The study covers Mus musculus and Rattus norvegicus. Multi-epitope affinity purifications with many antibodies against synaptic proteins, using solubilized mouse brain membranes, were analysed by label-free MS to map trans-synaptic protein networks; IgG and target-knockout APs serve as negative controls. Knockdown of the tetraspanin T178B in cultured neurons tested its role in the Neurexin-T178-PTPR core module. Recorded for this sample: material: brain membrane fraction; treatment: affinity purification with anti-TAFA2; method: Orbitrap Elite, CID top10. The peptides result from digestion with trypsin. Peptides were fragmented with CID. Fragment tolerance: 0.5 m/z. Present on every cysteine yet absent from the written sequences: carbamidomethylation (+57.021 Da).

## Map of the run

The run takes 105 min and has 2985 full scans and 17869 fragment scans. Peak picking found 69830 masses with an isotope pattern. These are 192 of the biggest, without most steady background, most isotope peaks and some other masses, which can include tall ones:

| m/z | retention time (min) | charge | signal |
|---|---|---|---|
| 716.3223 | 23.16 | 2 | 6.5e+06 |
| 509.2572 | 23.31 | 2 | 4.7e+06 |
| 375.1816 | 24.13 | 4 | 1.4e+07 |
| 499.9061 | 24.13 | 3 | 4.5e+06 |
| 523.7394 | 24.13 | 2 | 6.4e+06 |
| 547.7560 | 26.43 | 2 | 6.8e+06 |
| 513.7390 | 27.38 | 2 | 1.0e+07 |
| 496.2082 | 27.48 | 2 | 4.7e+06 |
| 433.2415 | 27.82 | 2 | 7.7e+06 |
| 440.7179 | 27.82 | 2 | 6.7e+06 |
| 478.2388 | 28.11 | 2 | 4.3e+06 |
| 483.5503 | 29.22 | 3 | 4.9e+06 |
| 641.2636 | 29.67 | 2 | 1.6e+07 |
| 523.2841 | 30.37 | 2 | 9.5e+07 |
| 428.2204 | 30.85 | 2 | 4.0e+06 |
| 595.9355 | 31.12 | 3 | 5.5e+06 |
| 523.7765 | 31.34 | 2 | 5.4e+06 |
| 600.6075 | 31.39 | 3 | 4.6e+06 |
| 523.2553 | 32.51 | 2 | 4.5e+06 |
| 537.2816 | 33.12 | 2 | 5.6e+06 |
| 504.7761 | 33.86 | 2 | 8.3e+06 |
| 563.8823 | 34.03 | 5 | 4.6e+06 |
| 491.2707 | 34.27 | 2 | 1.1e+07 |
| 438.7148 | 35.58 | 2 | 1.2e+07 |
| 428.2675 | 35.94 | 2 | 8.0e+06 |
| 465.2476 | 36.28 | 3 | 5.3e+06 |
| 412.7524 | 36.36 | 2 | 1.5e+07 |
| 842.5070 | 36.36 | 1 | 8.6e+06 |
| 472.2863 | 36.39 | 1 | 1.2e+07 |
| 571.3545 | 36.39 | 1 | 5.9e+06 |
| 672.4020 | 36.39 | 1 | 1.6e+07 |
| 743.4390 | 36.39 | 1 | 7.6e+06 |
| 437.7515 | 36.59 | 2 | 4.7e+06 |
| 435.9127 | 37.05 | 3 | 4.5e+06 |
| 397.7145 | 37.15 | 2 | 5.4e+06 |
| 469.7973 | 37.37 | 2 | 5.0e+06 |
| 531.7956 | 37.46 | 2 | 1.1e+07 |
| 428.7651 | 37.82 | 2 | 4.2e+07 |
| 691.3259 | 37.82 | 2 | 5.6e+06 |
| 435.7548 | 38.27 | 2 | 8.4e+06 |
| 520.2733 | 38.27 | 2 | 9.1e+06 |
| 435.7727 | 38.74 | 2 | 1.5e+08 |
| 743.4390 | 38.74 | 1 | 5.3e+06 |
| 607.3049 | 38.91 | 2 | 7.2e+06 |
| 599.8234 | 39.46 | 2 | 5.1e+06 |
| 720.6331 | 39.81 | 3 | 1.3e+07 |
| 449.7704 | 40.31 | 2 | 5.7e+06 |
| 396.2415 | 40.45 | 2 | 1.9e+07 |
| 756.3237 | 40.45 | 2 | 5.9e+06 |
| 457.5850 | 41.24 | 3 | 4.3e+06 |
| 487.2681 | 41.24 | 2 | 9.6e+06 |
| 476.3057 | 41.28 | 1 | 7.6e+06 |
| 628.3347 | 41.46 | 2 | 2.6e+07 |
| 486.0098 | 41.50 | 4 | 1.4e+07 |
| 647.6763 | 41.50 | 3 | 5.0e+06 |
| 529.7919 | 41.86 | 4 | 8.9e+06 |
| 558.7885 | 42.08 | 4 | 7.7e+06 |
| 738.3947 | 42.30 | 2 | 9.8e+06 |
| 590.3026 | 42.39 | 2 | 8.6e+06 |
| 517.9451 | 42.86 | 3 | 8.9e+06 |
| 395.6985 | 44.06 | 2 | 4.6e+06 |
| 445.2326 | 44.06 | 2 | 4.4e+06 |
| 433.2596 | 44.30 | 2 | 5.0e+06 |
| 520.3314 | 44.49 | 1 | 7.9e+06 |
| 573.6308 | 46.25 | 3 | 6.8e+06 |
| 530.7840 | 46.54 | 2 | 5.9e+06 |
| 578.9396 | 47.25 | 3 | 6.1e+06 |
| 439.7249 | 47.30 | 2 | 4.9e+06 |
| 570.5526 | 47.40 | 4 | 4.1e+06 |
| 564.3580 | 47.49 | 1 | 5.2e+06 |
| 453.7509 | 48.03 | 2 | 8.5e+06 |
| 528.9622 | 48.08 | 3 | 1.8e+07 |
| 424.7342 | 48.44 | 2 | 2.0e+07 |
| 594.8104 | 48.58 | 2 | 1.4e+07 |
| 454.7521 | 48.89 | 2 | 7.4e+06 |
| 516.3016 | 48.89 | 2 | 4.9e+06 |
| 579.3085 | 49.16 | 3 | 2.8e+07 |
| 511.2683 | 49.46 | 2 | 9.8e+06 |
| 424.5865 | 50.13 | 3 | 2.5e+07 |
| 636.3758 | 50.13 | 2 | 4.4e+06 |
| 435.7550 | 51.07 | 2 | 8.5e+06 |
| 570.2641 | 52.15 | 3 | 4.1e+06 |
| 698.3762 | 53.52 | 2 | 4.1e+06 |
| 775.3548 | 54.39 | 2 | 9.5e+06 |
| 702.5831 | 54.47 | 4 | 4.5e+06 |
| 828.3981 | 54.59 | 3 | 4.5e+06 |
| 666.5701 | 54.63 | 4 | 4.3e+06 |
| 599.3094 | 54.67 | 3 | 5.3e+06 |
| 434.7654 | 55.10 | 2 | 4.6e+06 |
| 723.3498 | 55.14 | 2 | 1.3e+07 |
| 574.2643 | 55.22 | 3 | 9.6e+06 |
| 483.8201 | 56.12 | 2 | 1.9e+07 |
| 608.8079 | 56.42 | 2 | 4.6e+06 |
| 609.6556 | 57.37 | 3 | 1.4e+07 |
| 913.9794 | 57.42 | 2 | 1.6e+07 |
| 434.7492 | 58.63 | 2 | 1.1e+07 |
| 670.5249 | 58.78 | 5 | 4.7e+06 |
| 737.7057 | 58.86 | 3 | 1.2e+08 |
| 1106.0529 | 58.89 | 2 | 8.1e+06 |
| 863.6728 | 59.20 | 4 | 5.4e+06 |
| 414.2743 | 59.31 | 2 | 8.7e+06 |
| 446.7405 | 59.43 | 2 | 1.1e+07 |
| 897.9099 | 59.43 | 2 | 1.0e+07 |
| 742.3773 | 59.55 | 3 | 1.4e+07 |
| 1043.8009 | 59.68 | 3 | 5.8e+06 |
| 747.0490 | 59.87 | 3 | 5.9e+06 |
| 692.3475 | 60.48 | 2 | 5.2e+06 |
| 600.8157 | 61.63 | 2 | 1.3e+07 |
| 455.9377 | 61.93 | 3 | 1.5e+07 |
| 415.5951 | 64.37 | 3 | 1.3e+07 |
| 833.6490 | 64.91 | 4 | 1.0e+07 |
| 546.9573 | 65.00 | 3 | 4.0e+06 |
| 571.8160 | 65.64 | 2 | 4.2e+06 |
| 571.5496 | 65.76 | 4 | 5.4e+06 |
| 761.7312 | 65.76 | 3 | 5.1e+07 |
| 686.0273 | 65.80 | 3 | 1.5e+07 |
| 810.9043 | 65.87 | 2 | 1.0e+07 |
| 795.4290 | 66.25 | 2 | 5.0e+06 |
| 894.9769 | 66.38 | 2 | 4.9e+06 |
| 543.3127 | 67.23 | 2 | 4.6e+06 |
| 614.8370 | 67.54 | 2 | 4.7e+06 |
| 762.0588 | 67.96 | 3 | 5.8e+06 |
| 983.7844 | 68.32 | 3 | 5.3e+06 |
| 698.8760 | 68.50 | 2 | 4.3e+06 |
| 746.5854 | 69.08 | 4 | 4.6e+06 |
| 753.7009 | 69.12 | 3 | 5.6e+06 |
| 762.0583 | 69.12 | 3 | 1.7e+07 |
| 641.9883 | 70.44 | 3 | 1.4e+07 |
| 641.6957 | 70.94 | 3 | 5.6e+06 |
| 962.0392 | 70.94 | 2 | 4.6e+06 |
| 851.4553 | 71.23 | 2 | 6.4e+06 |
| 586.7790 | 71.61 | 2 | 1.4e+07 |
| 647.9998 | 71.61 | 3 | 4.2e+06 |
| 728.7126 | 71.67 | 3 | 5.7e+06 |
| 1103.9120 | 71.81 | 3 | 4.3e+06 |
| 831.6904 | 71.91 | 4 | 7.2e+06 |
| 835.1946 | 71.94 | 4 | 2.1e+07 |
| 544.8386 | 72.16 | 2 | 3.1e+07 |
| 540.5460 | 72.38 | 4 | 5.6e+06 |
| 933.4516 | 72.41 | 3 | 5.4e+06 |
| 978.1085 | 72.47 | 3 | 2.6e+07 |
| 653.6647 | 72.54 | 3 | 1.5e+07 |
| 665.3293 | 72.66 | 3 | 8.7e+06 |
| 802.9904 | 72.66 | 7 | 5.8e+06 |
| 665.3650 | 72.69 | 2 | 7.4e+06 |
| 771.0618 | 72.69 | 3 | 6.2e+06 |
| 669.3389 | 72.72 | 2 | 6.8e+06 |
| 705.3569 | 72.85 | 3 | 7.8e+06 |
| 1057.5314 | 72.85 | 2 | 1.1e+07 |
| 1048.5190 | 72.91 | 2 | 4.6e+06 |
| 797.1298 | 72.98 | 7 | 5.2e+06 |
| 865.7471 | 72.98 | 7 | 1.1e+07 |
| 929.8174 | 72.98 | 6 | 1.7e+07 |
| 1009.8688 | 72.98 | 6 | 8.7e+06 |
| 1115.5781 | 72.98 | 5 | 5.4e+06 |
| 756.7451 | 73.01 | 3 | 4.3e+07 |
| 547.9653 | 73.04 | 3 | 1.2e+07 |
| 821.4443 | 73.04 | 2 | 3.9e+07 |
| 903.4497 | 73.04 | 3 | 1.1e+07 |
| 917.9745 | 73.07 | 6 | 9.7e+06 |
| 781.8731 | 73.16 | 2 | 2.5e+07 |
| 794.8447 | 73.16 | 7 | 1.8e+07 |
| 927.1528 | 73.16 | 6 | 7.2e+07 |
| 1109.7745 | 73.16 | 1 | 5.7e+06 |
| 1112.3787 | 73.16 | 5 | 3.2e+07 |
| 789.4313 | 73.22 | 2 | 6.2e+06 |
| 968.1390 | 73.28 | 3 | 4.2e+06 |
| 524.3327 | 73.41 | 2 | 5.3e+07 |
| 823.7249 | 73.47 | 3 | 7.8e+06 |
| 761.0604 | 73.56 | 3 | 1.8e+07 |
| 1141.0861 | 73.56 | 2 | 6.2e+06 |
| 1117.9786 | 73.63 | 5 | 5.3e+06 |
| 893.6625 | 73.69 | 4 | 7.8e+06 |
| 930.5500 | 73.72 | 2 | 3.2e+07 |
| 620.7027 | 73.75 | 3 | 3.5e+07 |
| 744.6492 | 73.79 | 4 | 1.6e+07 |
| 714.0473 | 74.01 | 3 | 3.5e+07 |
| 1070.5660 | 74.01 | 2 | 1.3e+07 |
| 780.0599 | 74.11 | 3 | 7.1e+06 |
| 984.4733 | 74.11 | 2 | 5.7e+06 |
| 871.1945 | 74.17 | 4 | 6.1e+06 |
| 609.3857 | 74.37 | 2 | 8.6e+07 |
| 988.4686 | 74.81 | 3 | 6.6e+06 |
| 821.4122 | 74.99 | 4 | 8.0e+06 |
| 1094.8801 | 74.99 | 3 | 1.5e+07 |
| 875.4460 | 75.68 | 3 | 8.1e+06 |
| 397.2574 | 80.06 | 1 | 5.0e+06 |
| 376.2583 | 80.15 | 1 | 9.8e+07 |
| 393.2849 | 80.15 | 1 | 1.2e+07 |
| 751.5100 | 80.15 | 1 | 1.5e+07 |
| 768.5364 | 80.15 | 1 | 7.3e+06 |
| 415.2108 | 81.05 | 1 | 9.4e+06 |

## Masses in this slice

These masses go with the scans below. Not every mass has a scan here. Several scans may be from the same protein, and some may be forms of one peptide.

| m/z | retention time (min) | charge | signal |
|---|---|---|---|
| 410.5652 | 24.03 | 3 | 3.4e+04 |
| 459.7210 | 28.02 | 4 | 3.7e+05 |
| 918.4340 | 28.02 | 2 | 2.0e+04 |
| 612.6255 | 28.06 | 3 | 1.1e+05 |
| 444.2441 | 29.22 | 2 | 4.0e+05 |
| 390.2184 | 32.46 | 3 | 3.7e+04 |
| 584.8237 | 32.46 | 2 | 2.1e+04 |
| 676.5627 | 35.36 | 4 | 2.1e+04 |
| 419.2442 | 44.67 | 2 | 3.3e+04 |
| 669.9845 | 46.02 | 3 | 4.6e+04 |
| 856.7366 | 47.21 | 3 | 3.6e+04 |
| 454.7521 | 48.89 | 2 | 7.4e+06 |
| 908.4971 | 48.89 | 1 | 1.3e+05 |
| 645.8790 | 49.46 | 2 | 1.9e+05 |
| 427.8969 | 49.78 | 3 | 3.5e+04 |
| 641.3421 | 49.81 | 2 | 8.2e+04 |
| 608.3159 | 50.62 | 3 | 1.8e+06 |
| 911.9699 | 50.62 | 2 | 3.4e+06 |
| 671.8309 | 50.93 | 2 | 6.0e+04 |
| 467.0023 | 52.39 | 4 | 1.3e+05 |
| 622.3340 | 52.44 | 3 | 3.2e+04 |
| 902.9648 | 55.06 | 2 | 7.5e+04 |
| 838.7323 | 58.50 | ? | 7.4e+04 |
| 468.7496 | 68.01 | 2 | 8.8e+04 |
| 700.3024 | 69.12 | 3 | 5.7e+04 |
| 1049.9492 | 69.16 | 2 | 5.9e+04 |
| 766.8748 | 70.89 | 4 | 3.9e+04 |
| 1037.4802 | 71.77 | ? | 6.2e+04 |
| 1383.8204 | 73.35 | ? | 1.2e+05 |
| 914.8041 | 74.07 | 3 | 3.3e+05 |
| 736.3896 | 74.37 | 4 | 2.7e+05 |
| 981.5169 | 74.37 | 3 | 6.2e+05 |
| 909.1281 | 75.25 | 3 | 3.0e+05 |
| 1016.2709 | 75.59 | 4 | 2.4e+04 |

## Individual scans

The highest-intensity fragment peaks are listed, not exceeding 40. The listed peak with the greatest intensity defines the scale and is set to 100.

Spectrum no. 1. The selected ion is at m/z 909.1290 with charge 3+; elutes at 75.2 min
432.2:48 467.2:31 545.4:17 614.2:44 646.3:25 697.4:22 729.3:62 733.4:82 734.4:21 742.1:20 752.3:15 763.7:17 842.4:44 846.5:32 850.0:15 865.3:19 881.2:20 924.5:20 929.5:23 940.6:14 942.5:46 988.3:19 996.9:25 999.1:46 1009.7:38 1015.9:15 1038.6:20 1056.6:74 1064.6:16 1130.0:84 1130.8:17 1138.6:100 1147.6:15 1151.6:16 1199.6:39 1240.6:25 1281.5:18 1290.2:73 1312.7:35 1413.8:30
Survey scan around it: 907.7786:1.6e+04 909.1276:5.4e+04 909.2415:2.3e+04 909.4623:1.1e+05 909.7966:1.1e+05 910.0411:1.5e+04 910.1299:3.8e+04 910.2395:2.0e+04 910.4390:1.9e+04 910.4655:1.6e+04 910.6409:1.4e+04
Candidate: (-17.03)-QINQFDLSGNVITSSEYLSTLWVK, probability 0.99
From: BOS complex subunit NOMO1 (Nomo1, Q6GQT9)
Identified fragments: 432.2 [y3], 467.2 [b4], 545.4 [y4], 614.2 [b5], 646.3 [y5], 729.3 [b6], 733.4 [y6], 734.4 [y6 M+1], 742.1 [b14-H2O^2+], 763.7 [y13^2+], 842.4 [b7], 846.5 [y7], 850.0 [b16-H2O^2+], 929.5 [b8], 940.6 [b17^2+], 942.5 [y17^2+], 996.9 [b18^2+], 999.1 [y18^2+], 1009.7 [y8], 1056.6 [y19^2+], 1130.0 [y20^2+], 1138.6 [y9], 1147.6 [b21^2+], 1199.6 [b11], 1240.6 [b22^2+], 1290.2 [b23^2+], 1312.7 [y11 or b12], 1413.8 [y12]

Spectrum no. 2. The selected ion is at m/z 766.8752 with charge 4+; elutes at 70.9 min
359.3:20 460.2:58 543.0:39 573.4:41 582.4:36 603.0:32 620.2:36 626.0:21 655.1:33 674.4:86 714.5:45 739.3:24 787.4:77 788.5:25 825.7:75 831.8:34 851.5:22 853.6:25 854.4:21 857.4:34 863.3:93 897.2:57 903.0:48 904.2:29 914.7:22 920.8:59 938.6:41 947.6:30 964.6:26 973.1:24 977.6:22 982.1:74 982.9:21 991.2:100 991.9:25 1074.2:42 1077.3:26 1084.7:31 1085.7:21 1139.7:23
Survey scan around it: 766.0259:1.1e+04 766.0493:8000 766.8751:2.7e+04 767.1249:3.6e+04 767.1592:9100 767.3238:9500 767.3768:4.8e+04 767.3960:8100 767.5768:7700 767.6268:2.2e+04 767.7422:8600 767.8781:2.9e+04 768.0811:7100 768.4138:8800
Candidate: SCHRFEQAFYTYDTSSPSILTLTAIR, probability 0.90
From: BOS complex subunit NOMO1 (Nomo1, Q6GQT9)
Identified fragments: 359.3 [y3], 460.2 [y4], 543.0 [y10^2+], 573.4 [y5], 582.4 [b9^2+], 603.0 [b14^3+], 674.4 [y6], 714.5 [b11^2+], 787.4 [y7], 788.5 [y7 M+1], 853.6 [b13^2+], 903.0 [b23^3+], 947.6 [b15^2+], 991.2 [b16^2+], 1084.7 [y10], 1085.7 [y10 M+1], 1139.7 [b19^2+]

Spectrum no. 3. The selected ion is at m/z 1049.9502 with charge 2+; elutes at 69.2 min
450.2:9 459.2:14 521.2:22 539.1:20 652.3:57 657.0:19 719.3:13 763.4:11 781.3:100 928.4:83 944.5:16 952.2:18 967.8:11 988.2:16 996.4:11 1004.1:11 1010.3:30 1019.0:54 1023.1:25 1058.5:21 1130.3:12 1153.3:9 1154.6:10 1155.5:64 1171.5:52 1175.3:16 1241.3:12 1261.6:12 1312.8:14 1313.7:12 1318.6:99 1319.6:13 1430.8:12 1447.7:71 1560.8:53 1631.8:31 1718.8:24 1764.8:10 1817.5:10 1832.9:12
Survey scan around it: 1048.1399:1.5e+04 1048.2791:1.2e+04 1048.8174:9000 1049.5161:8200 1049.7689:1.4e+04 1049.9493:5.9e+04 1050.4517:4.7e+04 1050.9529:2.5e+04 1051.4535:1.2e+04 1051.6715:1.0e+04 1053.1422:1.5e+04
Candidate: (+27.99)-THNSALEYNIFEGMECR, probability 0.85
From: Dihydropyrimidinase-related protein 2 (Dpysl2, O08553)
Identified fragments: 450.2 [b4-H2O], 521.2 [b5-H2O or y8^2+], 539.1 [b5], 652.3 [y5 or b6], 763.4 [b7-H2O], 781.3 [y6 or b7], 928.4 [y7], 944.5 [b8], 1058.5 [b9], 1154.6 [b10-NH3], 1155.5 [y9], 1171.5 [b10], 1318.6 [y10], 1319.6 [y10 M+1], 1430.8 [b12-NH3 or y11-NH3], 1447.7 [y11 or b12], 1560.8 [y12], 1631.8 [y13], 1718.8 [y14], 1764.8 [b15], 1832.9 [y15]

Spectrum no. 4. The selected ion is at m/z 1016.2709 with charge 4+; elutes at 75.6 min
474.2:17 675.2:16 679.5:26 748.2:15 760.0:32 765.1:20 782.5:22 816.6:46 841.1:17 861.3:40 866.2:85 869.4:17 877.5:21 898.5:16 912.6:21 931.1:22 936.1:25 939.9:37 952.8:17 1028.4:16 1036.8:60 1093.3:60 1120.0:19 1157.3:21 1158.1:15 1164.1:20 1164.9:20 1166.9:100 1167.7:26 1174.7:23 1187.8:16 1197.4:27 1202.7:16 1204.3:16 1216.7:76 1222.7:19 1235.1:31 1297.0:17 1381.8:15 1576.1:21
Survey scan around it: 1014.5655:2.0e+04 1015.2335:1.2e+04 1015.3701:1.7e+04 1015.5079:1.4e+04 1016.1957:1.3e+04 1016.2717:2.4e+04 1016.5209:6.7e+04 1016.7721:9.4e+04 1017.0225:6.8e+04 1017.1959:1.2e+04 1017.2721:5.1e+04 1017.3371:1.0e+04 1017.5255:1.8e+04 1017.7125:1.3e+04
Candidate: LGPNSGQQPGEPLADGLVFLPATLAFNLGCDPLEVGELR, probability 0.90
From: Peroxisomal ATPase PEX6 (Pex6, Q99LC9)
Identified fragments: 474.2 [y4], 679.5 [y12^2+], 760.0 [b16^2+], 782.5 [b8], 816.6 [b17^2+], 866.2 [b18^2+], 912.6 [y8], 939.9 [b19^2+], 952.8 [y17^2+], 1036.8 [y19^2+], 1093.3 [y20^2+], 1166.9 [y21^2+], 1222.7 [b25^2+], 1576.1 [b31^2+]

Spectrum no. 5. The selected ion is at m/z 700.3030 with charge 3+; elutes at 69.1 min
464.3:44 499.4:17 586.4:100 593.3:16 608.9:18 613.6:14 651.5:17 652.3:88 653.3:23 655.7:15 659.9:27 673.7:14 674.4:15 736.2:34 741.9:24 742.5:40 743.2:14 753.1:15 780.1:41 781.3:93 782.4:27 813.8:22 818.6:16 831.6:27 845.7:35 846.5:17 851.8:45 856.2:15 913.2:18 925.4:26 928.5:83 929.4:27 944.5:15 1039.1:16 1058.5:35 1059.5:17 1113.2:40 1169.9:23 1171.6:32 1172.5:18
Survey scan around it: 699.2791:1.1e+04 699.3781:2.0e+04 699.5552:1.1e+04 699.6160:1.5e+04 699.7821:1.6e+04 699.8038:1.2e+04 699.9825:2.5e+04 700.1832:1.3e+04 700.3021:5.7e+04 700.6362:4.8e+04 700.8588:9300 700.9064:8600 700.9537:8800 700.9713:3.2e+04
Candidate: (+27.99)-THNSALEYNIFEGMECR, probability 0.40 / THNS(+27.99)ALEYNIFEGMECR, probability 0.10 / T(+27.99)HNSALEYNIFEGMECR, probability 0.05
From: Dihydropyrimidinase-related protein 2 (Dpysl2, O08553), if the peptide is right
Identified fragments (first sequence): 464.3 [y3], 586.4 [b10^2+], 652.3 [y5], 653.3 [y5 M+1], 659.9 [y10^2+ or b11^2+], 753.1 [b13^2+], 781.3 [y6], 782.4 [y6 M+1], 818.6 [b14^2+], 928.5 [y7], 929.4 [y7 M+1], 944.5 [b8], 1058.5 [b9], 1059.5 [b9 M+1], 1171.6 [b10], 1172.5 [b10 M+1]

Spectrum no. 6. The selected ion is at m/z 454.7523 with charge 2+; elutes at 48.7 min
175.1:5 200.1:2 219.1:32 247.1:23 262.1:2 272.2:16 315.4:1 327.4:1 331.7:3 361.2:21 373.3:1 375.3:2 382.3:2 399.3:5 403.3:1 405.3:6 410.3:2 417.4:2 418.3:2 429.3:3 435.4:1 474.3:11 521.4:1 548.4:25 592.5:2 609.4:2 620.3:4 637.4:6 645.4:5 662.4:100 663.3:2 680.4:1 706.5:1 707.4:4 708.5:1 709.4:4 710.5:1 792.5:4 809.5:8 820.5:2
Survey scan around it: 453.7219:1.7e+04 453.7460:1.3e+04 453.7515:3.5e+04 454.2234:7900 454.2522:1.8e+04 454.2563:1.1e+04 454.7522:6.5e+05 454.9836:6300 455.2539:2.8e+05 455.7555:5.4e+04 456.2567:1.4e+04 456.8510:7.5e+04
Candidate: VFNLYPR, probability 0.99
From: Dihydropyrimidinase-related protein 2 (Dpysl2, O08553)
Identified fragments: 175.1 [y1], 219.1 [a2], 247.1 [b2], 272.2 [y2], 331.7 [y5^2+], 361.2 [b3], 405.3 [y6^2+], 474.3 [b4], 548.4 [y4], 609.4 [a5], 620.3 [b5-NH3], 637.4 [b5], 645.4 [y5-NH3], 662.4 [y5], 663.3 [y5 M+1], 792.5 [y6-NH3], 809.5 [y6]

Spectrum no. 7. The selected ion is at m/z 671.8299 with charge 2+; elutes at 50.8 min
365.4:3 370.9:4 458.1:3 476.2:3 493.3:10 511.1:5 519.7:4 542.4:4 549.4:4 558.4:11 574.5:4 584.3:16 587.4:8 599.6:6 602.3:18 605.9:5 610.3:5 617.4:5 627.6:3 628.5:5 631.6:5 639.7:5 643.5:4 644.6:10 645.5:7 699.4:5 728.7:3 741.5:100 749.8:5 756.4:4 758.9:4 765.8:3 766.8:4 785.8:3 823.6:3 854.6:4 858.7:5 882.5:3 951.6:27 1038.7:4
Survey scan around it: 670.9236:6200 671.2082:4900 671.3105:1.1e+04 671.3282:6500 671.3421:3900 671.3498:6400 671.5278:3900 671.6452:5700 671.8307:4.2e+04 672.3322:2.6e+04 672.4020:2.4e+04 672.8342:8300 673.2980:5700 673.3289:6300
Candidate: GSCSPLPGPPFAR, probability 0.99
From: Peroxisomal ATPase PEX6 (Pex6, Q99LC9)
Identified fragments: 584.3 [b6-H2O], 587.4 [y5], 602.3 [b6], 644.6 [y6], 699.4 [b7], 741.5 [y7], 756.4 [b8], 854.6 [y8], 951.6 [y9], 1038.7 [y10]

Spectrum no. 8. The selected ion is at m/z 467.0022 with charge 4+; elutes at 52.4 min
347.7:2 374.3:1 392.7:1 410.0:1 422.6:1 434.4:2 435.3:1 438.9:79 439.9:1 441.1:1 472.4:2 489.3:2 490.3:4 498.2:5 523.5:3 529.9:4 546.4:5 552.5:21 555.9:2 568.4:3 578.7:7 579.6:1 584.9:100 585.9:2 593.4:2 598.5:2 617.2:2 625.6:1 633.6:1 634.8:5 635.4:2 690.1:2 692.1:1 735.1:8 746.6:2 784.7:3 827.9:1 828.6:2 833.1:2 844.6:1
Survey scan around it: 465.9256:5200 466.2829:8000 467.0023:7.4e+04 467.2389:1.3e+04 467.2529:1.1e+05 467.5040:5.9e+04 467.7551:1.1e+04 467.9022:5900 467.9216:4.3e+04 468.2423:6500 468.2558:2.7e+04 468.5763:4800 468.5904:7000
Candidate: IPSVSWHDVGGLQDVKK, probability 0.99
From: Peroxisomal ATPase PEX6 (Pex6, Q99LC9)
Identified fragments: 529.9 [y10^2+], 552.5 [y15^3+], 568.4 [b11^2+], 584.9 [y16^3+], 598.5 [y11^2+], 617.2 [y5], 735.1 [y13^2+], 784.7 [y14^2+]

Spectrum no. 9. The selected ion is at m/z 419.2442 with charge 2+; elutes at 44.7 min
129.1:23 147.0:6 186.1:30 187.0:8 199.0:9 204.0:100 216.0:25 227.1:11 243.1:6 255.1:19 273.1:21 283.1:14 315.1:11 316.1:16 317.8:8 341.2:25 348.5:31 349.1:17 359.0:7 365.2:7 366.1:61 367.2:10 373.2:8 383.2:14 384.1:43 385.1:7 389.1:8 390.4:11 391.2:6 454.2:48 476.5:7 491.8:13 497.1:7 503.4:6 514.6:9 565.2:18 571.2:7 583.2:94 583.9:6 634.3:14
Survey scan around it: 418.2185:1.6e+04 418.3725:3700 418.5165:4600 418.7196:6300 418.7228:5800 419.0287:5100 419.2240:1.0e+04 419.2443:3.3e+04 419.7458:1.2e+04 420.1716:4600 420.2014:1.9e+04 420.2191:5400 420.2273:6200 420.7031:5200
Candidate: (+27.99)-LIEIHGK, probability 0.85
From: BOS complex subunit NOMO1 (Nomo1, Q6GQT9)
Identified fragments: 129.1 [y1-H2O], 147.0 [y1], 186.1 [y2-H2O], 204.0 [y2], 227.1 [a2], 255.1 [b2], 317.8 [b5^2+], 341.2 [y3], 348.5 [y6^2+], 366.1 [b3-H2O], 367.2 [b3-H2O M+1], 384.1 [b3], 385.1 [b3 M+1], 454.2 [y4], 565.2 [y5-H2O], 583.2 [y5], 634.3 [b5]

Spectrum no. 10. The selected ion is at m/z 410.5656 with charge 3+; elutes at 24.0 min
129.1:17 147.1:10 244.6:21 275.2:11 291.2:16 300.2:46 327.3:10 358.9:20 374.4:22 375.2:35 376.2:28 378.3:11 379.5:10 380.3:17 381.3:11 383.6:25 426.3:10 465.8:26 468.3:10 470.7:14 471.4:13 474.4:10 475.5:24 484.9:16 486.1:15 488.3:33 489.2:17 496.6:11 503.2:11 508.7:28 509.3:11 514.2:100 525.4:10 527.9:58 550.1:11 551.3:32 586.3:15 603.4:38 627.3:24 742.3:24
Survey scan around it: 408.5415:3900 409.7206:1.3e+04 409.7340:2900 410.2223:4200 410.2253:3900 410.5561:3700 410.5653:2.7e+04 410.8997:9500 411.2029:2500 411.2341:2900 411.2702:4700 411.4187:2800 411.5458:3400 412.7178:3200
Candidate: KITGNLDAELR, probability 0.98
From: Cilia- and flagella-associated protein 73 (Cfap73, J3QPZ5)
Identified fragments: 244.6 [y4^2+], 358.9 [y6^2+], 488.3 [y4], 514.2 [b5], 551.3 [y10^2+], 603.4 [y5], 627.3 [b6], 742.3 [b7]

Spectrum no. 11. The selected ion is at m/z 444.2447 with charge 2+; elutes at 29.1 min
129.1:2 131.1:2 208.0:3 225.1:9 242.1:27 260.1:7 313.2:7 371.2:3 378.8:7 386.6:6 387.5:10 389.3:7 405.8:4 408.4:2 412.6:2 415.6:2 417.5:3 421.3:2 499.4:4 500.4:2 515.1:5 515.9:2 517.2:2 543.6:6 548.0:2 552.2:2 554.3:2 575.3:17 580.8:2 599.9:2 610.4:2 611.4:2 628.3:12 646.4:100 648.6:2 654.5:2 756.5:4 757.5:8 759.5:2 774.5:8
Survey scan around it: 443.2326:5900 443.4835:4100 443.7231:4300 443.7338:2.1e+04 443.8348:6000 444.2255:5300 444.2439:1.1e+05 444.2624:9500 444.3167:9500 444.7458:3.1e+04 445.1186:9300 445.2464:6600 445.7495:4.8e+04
Candidate: IQAGEEKL, probability 0.80
Identified fragments: 225.1 [b2-NH3], 242.1 [b2], 260.1 [y2], 313.2 [b3], 371.2 [y3-H2O], 389.3 [y3], 499.4 [b5], 575.3 [y5], 628.3 [b6], 646.4 [y6], 757.5 [y7-NH3], 774.5 [y7]

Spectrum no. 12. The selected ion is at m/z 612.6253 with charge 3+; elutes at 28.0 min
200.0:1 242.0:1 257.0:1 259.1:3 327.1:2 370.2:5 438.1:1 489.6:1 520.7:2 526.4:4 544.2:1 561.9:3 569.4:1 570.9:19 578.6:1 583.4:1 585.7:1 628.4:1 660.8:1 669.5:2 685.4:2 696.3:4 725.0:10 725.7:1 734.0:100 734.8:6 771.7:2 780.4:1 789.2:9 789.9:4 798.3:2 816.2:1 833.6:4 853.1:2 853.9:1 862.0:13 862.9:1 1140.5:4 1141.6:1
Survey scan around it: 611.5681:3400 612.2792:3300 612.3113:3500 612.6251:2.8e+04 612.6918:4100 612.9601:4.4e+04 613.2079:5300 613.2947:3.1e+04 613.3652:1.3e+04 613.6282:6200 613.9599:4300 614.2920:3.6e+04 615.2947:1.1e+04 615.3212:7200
Candidate: IGAQPNDPSASEHTHFK, probability 0.99
From: Voltage-gated potassium channel KCNC1 (Kcnc1, P15388)
Identified fragments: 370.2 [b4], 561.9 [y10-H2O^2+], 570.9 [y10^2+], 696.3 [b7], 725.0 [y13-H2O^2+], 734.0 [y13^2+], 789.2 [y14-H2O^2+ or y14-NH3^2+], 798.3 [y6], 833.6 [y15^2+], 862.0 [y16^2+], 1140.5 [y10], 1141.6 [y10 M+1]

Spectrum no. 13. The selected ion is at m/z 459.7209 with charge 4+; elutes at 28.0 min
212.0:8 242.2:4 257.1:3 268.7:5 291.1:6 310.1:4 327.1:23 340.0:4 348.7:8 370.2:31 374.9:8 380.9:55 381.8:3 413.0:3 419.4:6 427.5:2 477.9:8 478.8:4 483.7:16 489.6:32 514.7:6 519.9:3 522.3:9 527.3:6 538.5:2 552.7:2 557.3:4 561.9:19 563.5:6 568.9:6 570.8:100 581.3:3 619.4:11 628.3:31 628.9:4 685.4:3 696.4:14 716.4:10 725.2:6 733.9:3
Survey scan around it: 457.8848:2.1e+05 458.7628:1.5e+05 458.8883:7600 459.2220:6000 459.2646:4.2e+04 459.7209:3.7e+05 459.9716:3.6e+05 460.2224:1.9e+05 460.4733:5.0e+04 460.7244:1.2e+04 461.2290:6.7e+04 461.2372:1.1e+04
The same neutral mass as scan 12, at another charge and at about the same time. The peaks in common include that scan's b4, b7, y10^2+ and y13^2+.
Candidate: IGAQPNDPSASEHTHFK, probability 0.99
From: Voltage-gated potassium channel KCNC1 (Kcnc1, P15388)
Identified fragments: 242.2 [b3], 370.2 [b4], 380.9 [y10^3+], 483.7 [y13-H2O^3+], 489.6 [y13^3+], 519.9 [b11^2+], 522.3 [y9^2+], 561.9 [y10-H2O^2+], 570.8 [y10^2+], 581.3 [b6], 619.4 [y11-H2O^2+], 628.3 [y11^2+], 685.4 [y12^2+], 696.4 [b7], 733.9 [y13^2+]

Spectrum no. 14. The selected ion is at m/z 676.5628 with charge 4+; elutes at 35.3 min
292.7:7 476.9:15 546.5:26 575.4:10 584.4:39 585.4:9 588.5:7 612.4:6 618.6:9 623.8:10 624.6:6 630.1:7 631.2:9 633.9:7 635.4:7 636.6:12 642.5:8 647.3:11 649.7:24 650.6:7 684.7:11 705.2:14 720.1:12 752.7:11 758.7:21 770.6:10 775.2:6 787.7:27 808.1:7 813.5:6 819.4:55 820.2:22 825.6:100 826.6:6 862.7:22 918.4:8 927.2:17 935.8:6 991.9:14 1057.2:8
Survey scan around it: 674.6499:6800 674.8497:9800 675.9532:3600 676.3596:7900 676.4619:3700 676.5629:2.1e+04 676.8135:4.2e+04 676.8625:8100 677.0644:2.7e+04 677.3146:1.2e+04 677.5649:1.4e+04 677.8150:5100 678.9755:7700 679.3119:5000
Candidate: TQNSCMEESPTAGDKDGPTLPSKPR, probability 0.99
From: Isoform 2 of Sodium/potassium/calcium exchanger 2 (Slc24a2, Q8BUN9-2)
Identified fragments: 292.7 [y5^2+], 476.9 [y9^2+], 546.5 [y16^3+], 575.4 [y17^3+], 584.4 [y5], 585.4 [y5 M+1], 618.6 [y18^3+], 684.7 [y13^2+], 705.2 [b6-NH3 or y20^3+], 720.1 [y14^2+], 758.7 [y21^3+], 770.6 [y15^2+], 787.7 [y22^3+], 825.6 [y23^3+], 862.7 [y17^2+], 927.2 [y18^2+], 991.9 [y19^2+], 1057.2 [y20^2+]

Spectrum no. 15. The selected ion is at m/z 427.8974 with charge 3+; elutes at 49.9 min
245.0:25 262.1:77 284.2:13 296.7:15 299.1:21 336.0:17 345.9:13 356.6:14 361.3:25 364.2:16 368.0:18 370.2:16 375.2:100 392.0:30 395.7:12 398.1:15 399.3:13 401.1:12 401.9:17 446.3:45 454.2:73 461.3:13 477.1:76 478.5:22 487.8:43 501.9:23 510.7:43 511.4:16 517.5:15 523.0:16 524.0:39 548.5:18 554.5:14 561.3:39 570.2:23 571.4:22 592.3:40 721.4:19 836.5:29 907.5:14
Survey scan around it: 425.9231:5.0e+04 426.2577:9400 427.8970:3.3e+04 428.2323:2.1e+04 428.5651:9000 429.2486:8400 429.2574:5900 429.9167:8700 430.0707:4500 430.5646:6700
Candidate: HLLLDEDALSR, probability 0.99
From: Peroxisomal ATPase PEX6 (Pex6, Q99LC9)
Identified fragments: 262.1 [y2], 296.7 [b5^2+], 345.9 [y6^2+], 361.3 [b6^2+], 364.2 [b3], 375.2 [y3], 446.3 [y4], 454.2 [b8^2+], 501.9 [b9-H2O^2+], 510.7 [b9^2+], 554.5 [b10^2+], 561.3 [y5], 592.3 [b5], 721.4 [b6], 836.5 [b7], 907.5 [b8]

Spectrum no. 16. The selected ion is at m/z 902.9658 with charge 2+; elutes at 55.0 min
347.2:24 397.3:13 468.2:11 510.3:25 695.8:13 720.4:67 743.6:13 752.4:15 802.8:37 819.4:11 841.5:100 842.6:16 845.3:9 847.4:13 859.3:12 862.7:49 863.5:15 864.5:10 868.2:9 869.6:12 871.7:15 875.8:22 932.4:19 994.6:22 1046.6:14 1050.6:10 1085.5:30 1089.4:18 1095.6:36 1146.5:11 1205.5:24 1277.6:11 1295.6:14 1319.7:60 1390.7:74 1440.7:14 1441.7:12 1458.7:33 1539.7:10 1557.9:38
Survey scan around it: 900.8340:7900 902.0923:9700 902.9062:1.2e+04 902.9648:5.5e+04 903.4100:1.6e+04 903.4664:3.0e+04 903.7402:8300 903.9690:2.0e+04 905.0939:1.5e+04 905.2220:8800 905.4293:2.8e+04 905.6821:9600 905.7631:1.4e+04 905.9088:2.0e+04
Candidate: no peptide assigned

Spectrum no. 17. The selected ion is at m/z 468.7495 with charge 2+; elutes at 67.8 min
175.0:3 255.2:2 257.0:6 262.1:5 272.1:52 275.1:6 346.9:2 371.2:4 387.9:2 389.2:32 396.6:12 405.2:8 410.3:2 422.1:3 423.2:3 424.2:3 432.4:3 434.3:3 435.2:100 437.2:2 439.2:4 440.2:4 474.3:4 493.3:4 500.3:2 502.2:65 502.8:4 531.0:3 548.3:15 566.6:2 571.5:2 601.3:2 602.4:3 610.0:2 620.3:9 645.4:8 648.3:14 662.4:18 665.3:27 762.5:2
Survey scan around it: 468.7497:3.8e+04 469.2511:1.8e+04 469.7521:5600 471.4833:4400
Against scan 6, the neutral mass is about 27.99 Da heavier. The peaks in common include that scan's y1, y2, y4, y5 and y6^2+. Moved by the same mass: that scan's b2 to 275.1, b3 to 389.2, b4 to 502.2, b5 to 665.3.
Candidate: (+27.99)-VFNLYPR, probability 0.90
From: Dihydropyrimidinase-related protein 2 (Dpysl2, O08553)
Identified fragments: 175.0 [y1], 257.0 [b2-H2O], 272.1 [y2], 275.1 [b2], 371.2 [b3-H2O], 389.2 [b3], 405.2 [y6^2+], 435.2 [y3], 474.3 [a4], 502.2 [b4], 548.3 [y4], 648.3 [b5-NH3], 662.4 [y5], 665.3 [b5]

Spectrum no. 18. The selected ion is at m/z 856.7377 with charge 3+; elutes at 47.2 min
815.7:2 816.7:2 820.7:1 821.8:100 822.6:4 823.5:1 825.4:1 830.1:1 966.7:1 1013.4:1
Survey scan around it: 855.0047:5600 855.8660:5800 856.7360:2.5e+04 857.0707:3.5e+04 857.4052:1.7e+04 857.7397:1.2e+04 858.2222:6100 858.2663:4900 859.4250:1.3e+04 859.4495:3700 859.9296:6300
Candidate: no confident match

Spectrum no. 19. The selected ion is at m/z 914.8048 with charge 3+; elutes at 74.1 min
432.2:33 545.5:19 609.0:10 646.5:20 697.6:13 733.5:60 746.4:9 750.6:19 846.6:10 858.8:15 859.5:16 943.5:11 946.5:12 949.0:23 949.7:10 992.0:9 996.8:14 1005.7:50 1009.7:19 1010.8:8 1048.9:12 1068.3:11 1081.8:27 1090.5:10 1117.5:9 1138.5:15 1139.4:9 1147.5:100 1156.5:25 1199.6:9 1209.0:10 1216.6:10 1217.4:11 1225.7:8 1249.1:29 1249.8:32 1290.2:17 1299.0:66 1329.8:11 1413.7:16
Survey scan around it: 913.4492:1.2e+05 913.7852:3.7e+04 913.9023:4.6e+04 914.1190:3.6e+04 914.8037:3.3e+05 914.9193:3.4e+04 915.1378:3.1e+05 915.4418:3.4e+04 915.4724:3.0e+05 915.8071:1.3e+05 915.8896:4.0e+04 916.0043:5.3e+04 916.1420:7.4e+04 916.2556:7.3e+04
Compared with scan 1, the neutral mass is about 17.03 Da heavier. Shared peaks include scan 1's y3, y4, y5, y6, y7, y8 and y12. Moved by the same mass, divided by the ion's charge: scan 1's b6 to 746.4, b7 to 859.5, b8 to 946.5, b11 to 1216.6, b17^2+ to 949.0.
Candidate: QINQFDLSGNVITSSEYLSTLWVK, probability 0.99
From: BOS complex subunit NOMO1 (Nomo1, Q6GQT9)
Identified fragments: 432.2 [y3], 545.5 [y4], 609.0 [b11^2+], 646.5 [y5], 733.5 [y6], 746.4 [b6], 750.6 [b14-H2O^2+], 846.6 [y7], 859.5 [b7], 946.5 [b8], 949.0 [b17^2+], 1005.7 [b18^2+], 1009.7 [y8], 1010.8 [y8 M+1], 1090.5 [b20-H2O^2+], 1117.5 [b10], 1147.5 [b21-H2O^2+], 1156.5 [b21^2+], 1199.6 [b11-NH3], 1216.6 [b11], 1225.7 [y10], 1249.1 [b22^2+], 1299.0 [b23^2+], 1329.8 [b12], 1413.7 [y12]

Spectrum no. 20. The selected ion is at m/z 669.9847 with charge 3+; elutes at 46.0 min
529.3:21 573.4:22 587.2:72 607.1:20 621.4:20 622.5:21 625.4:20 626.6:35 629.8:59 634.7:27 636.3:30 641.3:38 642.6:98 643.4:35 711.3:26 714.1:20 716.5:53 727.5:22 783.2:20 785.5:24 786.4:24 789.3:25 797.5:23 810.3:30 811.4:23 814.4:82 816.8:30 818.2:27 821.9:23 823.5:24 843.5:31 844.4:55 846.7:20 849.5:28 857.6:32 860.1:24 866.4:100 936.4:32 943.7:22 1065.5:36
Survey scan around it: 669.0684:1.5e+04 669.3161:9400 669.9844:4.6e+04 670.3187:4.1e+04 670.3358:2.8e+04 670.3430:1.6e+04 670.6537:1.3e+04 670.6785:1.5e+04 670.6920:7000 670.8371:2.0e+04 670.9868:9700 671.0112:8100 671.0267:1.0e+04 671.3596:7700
Candidate: FEPSSQM(+15.99)IEVQEGQNLR, probability 0.99
From: BOS complex subunit NOMO1 (Nomo1, Q6GQT9)
Identified fragments: 587.2 [y5], 711.3 [b12^2+], 716.5 [y6], 818.2 [y14^2+], 823.5 [b7], 844.4 [y7], 866.4 [y15^2+], 936.4 [b8], 1065.5 [b9]

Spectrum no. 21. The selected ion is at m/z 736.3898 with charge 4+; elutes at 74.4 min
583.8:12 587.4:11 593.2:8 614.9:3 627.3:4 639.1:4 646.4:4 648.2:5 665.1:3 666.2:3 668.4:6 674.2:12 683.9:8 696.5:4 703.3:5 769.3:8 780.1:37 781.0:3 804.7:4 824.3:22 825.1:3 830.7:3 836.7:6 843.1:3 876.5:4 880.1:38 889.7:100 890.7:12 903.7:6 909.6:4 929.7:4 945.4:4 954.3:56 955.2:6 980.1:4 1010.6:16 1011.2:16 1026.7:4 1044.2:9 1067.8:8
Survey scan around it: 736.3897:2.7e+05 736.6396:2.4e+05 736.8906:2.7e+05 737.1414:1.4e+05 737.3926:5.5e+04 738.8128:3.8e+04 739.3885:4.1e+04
Candidate: SESLDNPIQTVSLGQSLFFHFPPLLR, probability 0.90
From: BOS complex subunit NOMO1 (Nomo1, Q6GQT9)
Identified fragments: 587.4 [y9^2+ or y15^3+], 780.1 [y13^2+], 880.1 [y15^2+], 929.7 [y16^2+], 980.1 [y17^2+], 1026.7 [y8], 1044.2 [y18^2+]

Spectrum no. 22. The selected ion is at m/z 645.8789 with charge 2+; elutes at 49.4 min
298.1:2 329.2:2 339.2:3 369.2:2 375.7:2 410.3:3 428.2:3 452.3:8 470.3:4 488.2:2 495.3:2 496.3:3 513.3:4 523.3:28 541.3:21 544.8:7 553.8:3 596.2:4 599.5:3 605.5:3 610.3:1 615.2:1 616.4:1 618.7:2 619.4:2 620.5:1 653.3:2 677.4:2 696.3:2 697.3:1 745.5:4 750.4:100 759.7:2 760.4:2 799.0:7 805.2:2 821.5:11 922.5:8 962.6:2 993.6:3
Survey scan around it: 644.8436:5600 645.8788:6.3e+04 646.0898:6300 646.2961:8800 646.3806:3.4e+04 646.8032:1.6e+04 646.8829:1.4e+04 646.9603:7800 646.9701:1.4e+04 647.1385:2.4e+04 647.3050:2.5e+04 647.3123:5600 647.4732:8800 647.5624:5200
Candidate: ALLATAPGPGLGPR, probability 0.99
From: Peroxisomal ATPase PEX6 (Pex6, Q99LC9)
Identified fragments: 298.1 [b3], 329.2 [y3], 369.2 [b4], 452.3 [b5-H2O], 470.3 [b5], 488.2 [y11-H2O^2+], 513.3 [a6], 523.3 [b6-H2O], 541.3 [b6], 544.8 [y12-H2O^2+], 553.8 [y12^2+], 596.2 [y6], 653.3 [y7], 677.4 [b8-H2O], 750.4 [y8], 821.5 [y9], 922.5 [y10], 993.6 [y11]

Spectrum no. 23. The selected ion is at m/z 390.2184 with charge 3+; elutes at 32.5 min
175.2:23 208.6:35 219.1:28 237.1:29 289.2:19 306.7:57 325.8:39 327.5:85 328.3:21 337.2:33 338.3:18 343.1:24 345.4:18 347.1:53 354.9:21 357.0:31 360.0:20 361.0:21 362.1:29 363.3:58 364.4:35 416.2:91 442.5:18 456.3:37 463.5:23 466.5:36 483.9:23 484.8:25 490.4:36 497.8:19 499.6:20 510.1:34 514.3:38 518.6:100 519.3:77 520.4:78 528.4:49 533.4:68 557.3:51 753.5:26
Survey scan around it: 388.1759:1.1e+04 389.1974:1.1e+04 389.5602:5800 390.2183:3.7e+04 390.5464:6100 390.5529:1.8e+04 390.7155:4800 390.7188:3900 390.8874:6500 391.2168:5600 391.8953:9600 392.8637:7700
Candidate: RGETLPVPGSR, probability 0.85
From: Peroxisomal ATPase PEX6 (Pex6, Q99LC9)
Identified fragments: 175.2 [y1], 306.7 [y6^2+], 327.5 [b6^2+], 343.1 [b3], 363.3 [y7^2+], 416.2 [y4], 497.8 [b10^2+ or y10-H2O^2+], 557.3 [b5], 753.5 [b7]

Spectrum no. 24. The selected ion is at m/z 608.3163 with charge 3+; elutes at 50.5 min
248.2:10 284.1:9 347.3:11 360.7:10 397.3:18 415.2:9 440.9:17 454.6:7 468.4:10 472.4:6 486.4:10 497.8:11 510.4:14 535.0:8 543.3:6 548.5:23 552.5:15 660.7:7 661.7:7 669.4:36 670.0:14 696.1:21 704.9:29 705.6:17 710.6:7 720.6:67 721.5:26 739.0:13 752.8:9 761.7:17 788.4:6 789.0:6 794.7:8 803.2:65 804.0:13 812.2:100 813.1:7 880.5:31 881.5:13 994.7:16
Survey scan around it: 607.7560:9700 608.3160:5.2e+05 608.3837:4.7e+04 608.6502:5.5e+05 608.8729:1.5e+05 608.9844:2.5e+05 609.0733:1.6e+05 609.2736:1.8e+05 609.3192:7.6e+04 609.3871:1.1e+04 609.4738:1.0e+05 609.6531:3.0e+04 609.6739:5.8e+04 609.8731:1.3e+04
Candidate: SITIANQTNCPLYVTK, probability 0.99
From: Dihydropyrimidinase-related protein 2 (Dpysl2, O08553)
Identified fragments: 248.2 [y2], 347.3 [y3], 360.7 [y6^2+], 397.3 [b4-H2O], 415.2 [b4 or b8^2+], 440.9 [y7^2+], 468.4 [b5-H2O], 472.4 [b9^2+], 486.4 [b5], 497.8 [y8^2+], 510.4 [y4], 543.3 [b10-H2O^2+], 548.5 [y9^2+], 552.5 [b10^2+], 669.4 [y11^2+], 696.1 [y12-H2O^2+], 704.9 [y12^2+], 710.6 [b7-H2O], 720.6 [y6], 721.5 [y6 M+1], 739.0 [b13^2+], 761.7 [y13^2+], 788.4 [b14^2+], 803.2 [y14-H2O^2+], 812.2 [y14^2+], 880.5 [y7], 881.5 [y7 M+1], 994.7 [y8]

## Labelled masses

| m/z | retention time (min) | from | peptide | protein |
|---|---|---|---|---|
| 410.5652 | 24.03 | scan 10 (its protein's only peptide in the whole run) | KITGNLDAELR | Cfap73 (rests on one peptide) |
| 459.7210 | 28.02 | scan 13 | IGAQPNDPSASEHTHFK | Kcnc1 |
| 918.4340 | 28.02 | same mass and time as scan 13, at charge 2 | IGAQPNDPSASEHTHFK | Kcnc1 |
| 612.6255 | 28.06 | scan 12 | IGAQPNDPSASEHTHFK | Kcnc1 |
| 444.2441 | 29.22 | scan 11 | IQAGEEKL (uncertain) | - |
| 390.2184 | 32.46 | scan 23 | RGETLPVPGSR | Pex6 |
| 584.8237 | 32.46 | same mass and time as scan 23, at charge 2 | RGETLPVPGSR | Pex6 |
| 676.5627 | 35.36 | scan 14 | TQNSCMEESPTAGDKDGPTLPSKPR | Slc24a2 |
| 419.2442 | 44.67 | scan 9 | (+27.99)-LIEIHGK | Nomo1 |
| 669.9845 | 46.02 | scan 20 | FEPSSQM(+15.99)IEVQEGQNLR | Nomo1 |
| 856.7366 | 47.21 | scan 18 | no label | - |
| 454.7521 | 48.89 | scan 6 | VFNLYPR | Dpysl2 |
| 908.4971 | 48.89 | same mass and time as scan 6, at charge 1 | VFNLYPR | Dpysl2 |
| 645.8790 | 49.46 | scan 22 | ALLATAPGPGLGPR | Pex6 |
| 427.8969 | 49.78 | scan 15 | HLLLDEDALSR | Pex6 |
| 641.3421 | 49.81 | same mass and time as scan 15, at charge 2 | HLLLDEDALSR | Pex6 |
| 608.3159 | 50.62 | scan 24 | SITIANQTNCPLYVTK | Dpysl2 |
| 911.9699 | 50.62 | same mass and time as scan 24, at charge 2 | SITIANQTNCPLYVTK | Dpysl2 |
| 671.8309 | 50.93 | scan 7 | GSCSPLPGPPFAR | Pex6 |
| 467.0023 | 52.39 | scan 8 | IPSVSWHDVGGLQDVKK | Pex6 |
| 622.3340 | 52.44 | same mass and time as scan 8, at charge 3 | IPSVSWHDVGGLQDVKK | Pex6 |
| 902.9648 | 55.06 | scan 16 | no label | - |
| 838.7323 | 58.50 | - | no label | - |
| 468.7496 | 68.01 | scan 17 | (+27.99)-VFNLYPR | Dpysl2 |
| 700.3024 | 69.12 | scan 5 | (+27.99)-THNSALEYNIFEGMECR (only a guess) | Dpysl2, if the peptide is right |
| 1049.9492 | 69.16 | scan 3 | (+27.99)-THNSALEYNIFEGMECR | Dpysl2 |
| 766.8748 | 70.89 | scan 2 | SCHRFEQAFYTYDTSSPSILTLTAIR | Nomo1 |
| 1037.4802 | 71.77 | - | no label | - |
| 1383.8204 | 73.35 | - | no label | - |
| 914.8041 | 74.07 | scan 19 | QINQFDLSGNVITSSEYLSTLWVK | Nomo1 |
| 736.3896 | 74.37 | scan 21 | SESLDNPIQTVSLGQSLFFHFPPLLR | Nomo1 |
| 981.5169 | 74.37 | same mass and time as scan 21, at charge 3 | SESLDNPIQTVSLGQSLFFHFPPLLR | Nomo1 |
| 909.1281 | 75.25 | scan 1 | (-17.03)-QINQFDLSGNVITSSEYLSTLWVK | Nomo1 |
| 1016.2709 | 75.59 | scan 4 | LGPNSGQQPGEPLADGLVFLPATLAFNLGCDPLEVGELR | Pex6 |

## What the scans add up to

- Scans 1, 2, 9, 19, 20 and 21: 5 peptides of BOS complex subunit NOMO1 (Nomo1, Q6GQT9). These scans cover residues 632-657, 784-790, 927-943, 1045-1068 and 1072-1097 of its 1214 residues.
- Scans 3, 6, 17 and 24: 3 peptides of Dihydropyrimidinase-related protein 2 (Dpysl2, O08553). These scans cover residues 239-254, 391-397 and 424-440 of its 572 residues. Scan 5 may belong here too.
- Scans 4, 7, 8, 15, 22 and 23: 6 peptides of Peroxisomal ATPase PEX6 (Pex6, Q99LC9). These scans cover residues 106-119, 127-137, 255-293, 308-320, 554-564 and 700-716 of its 981 residues.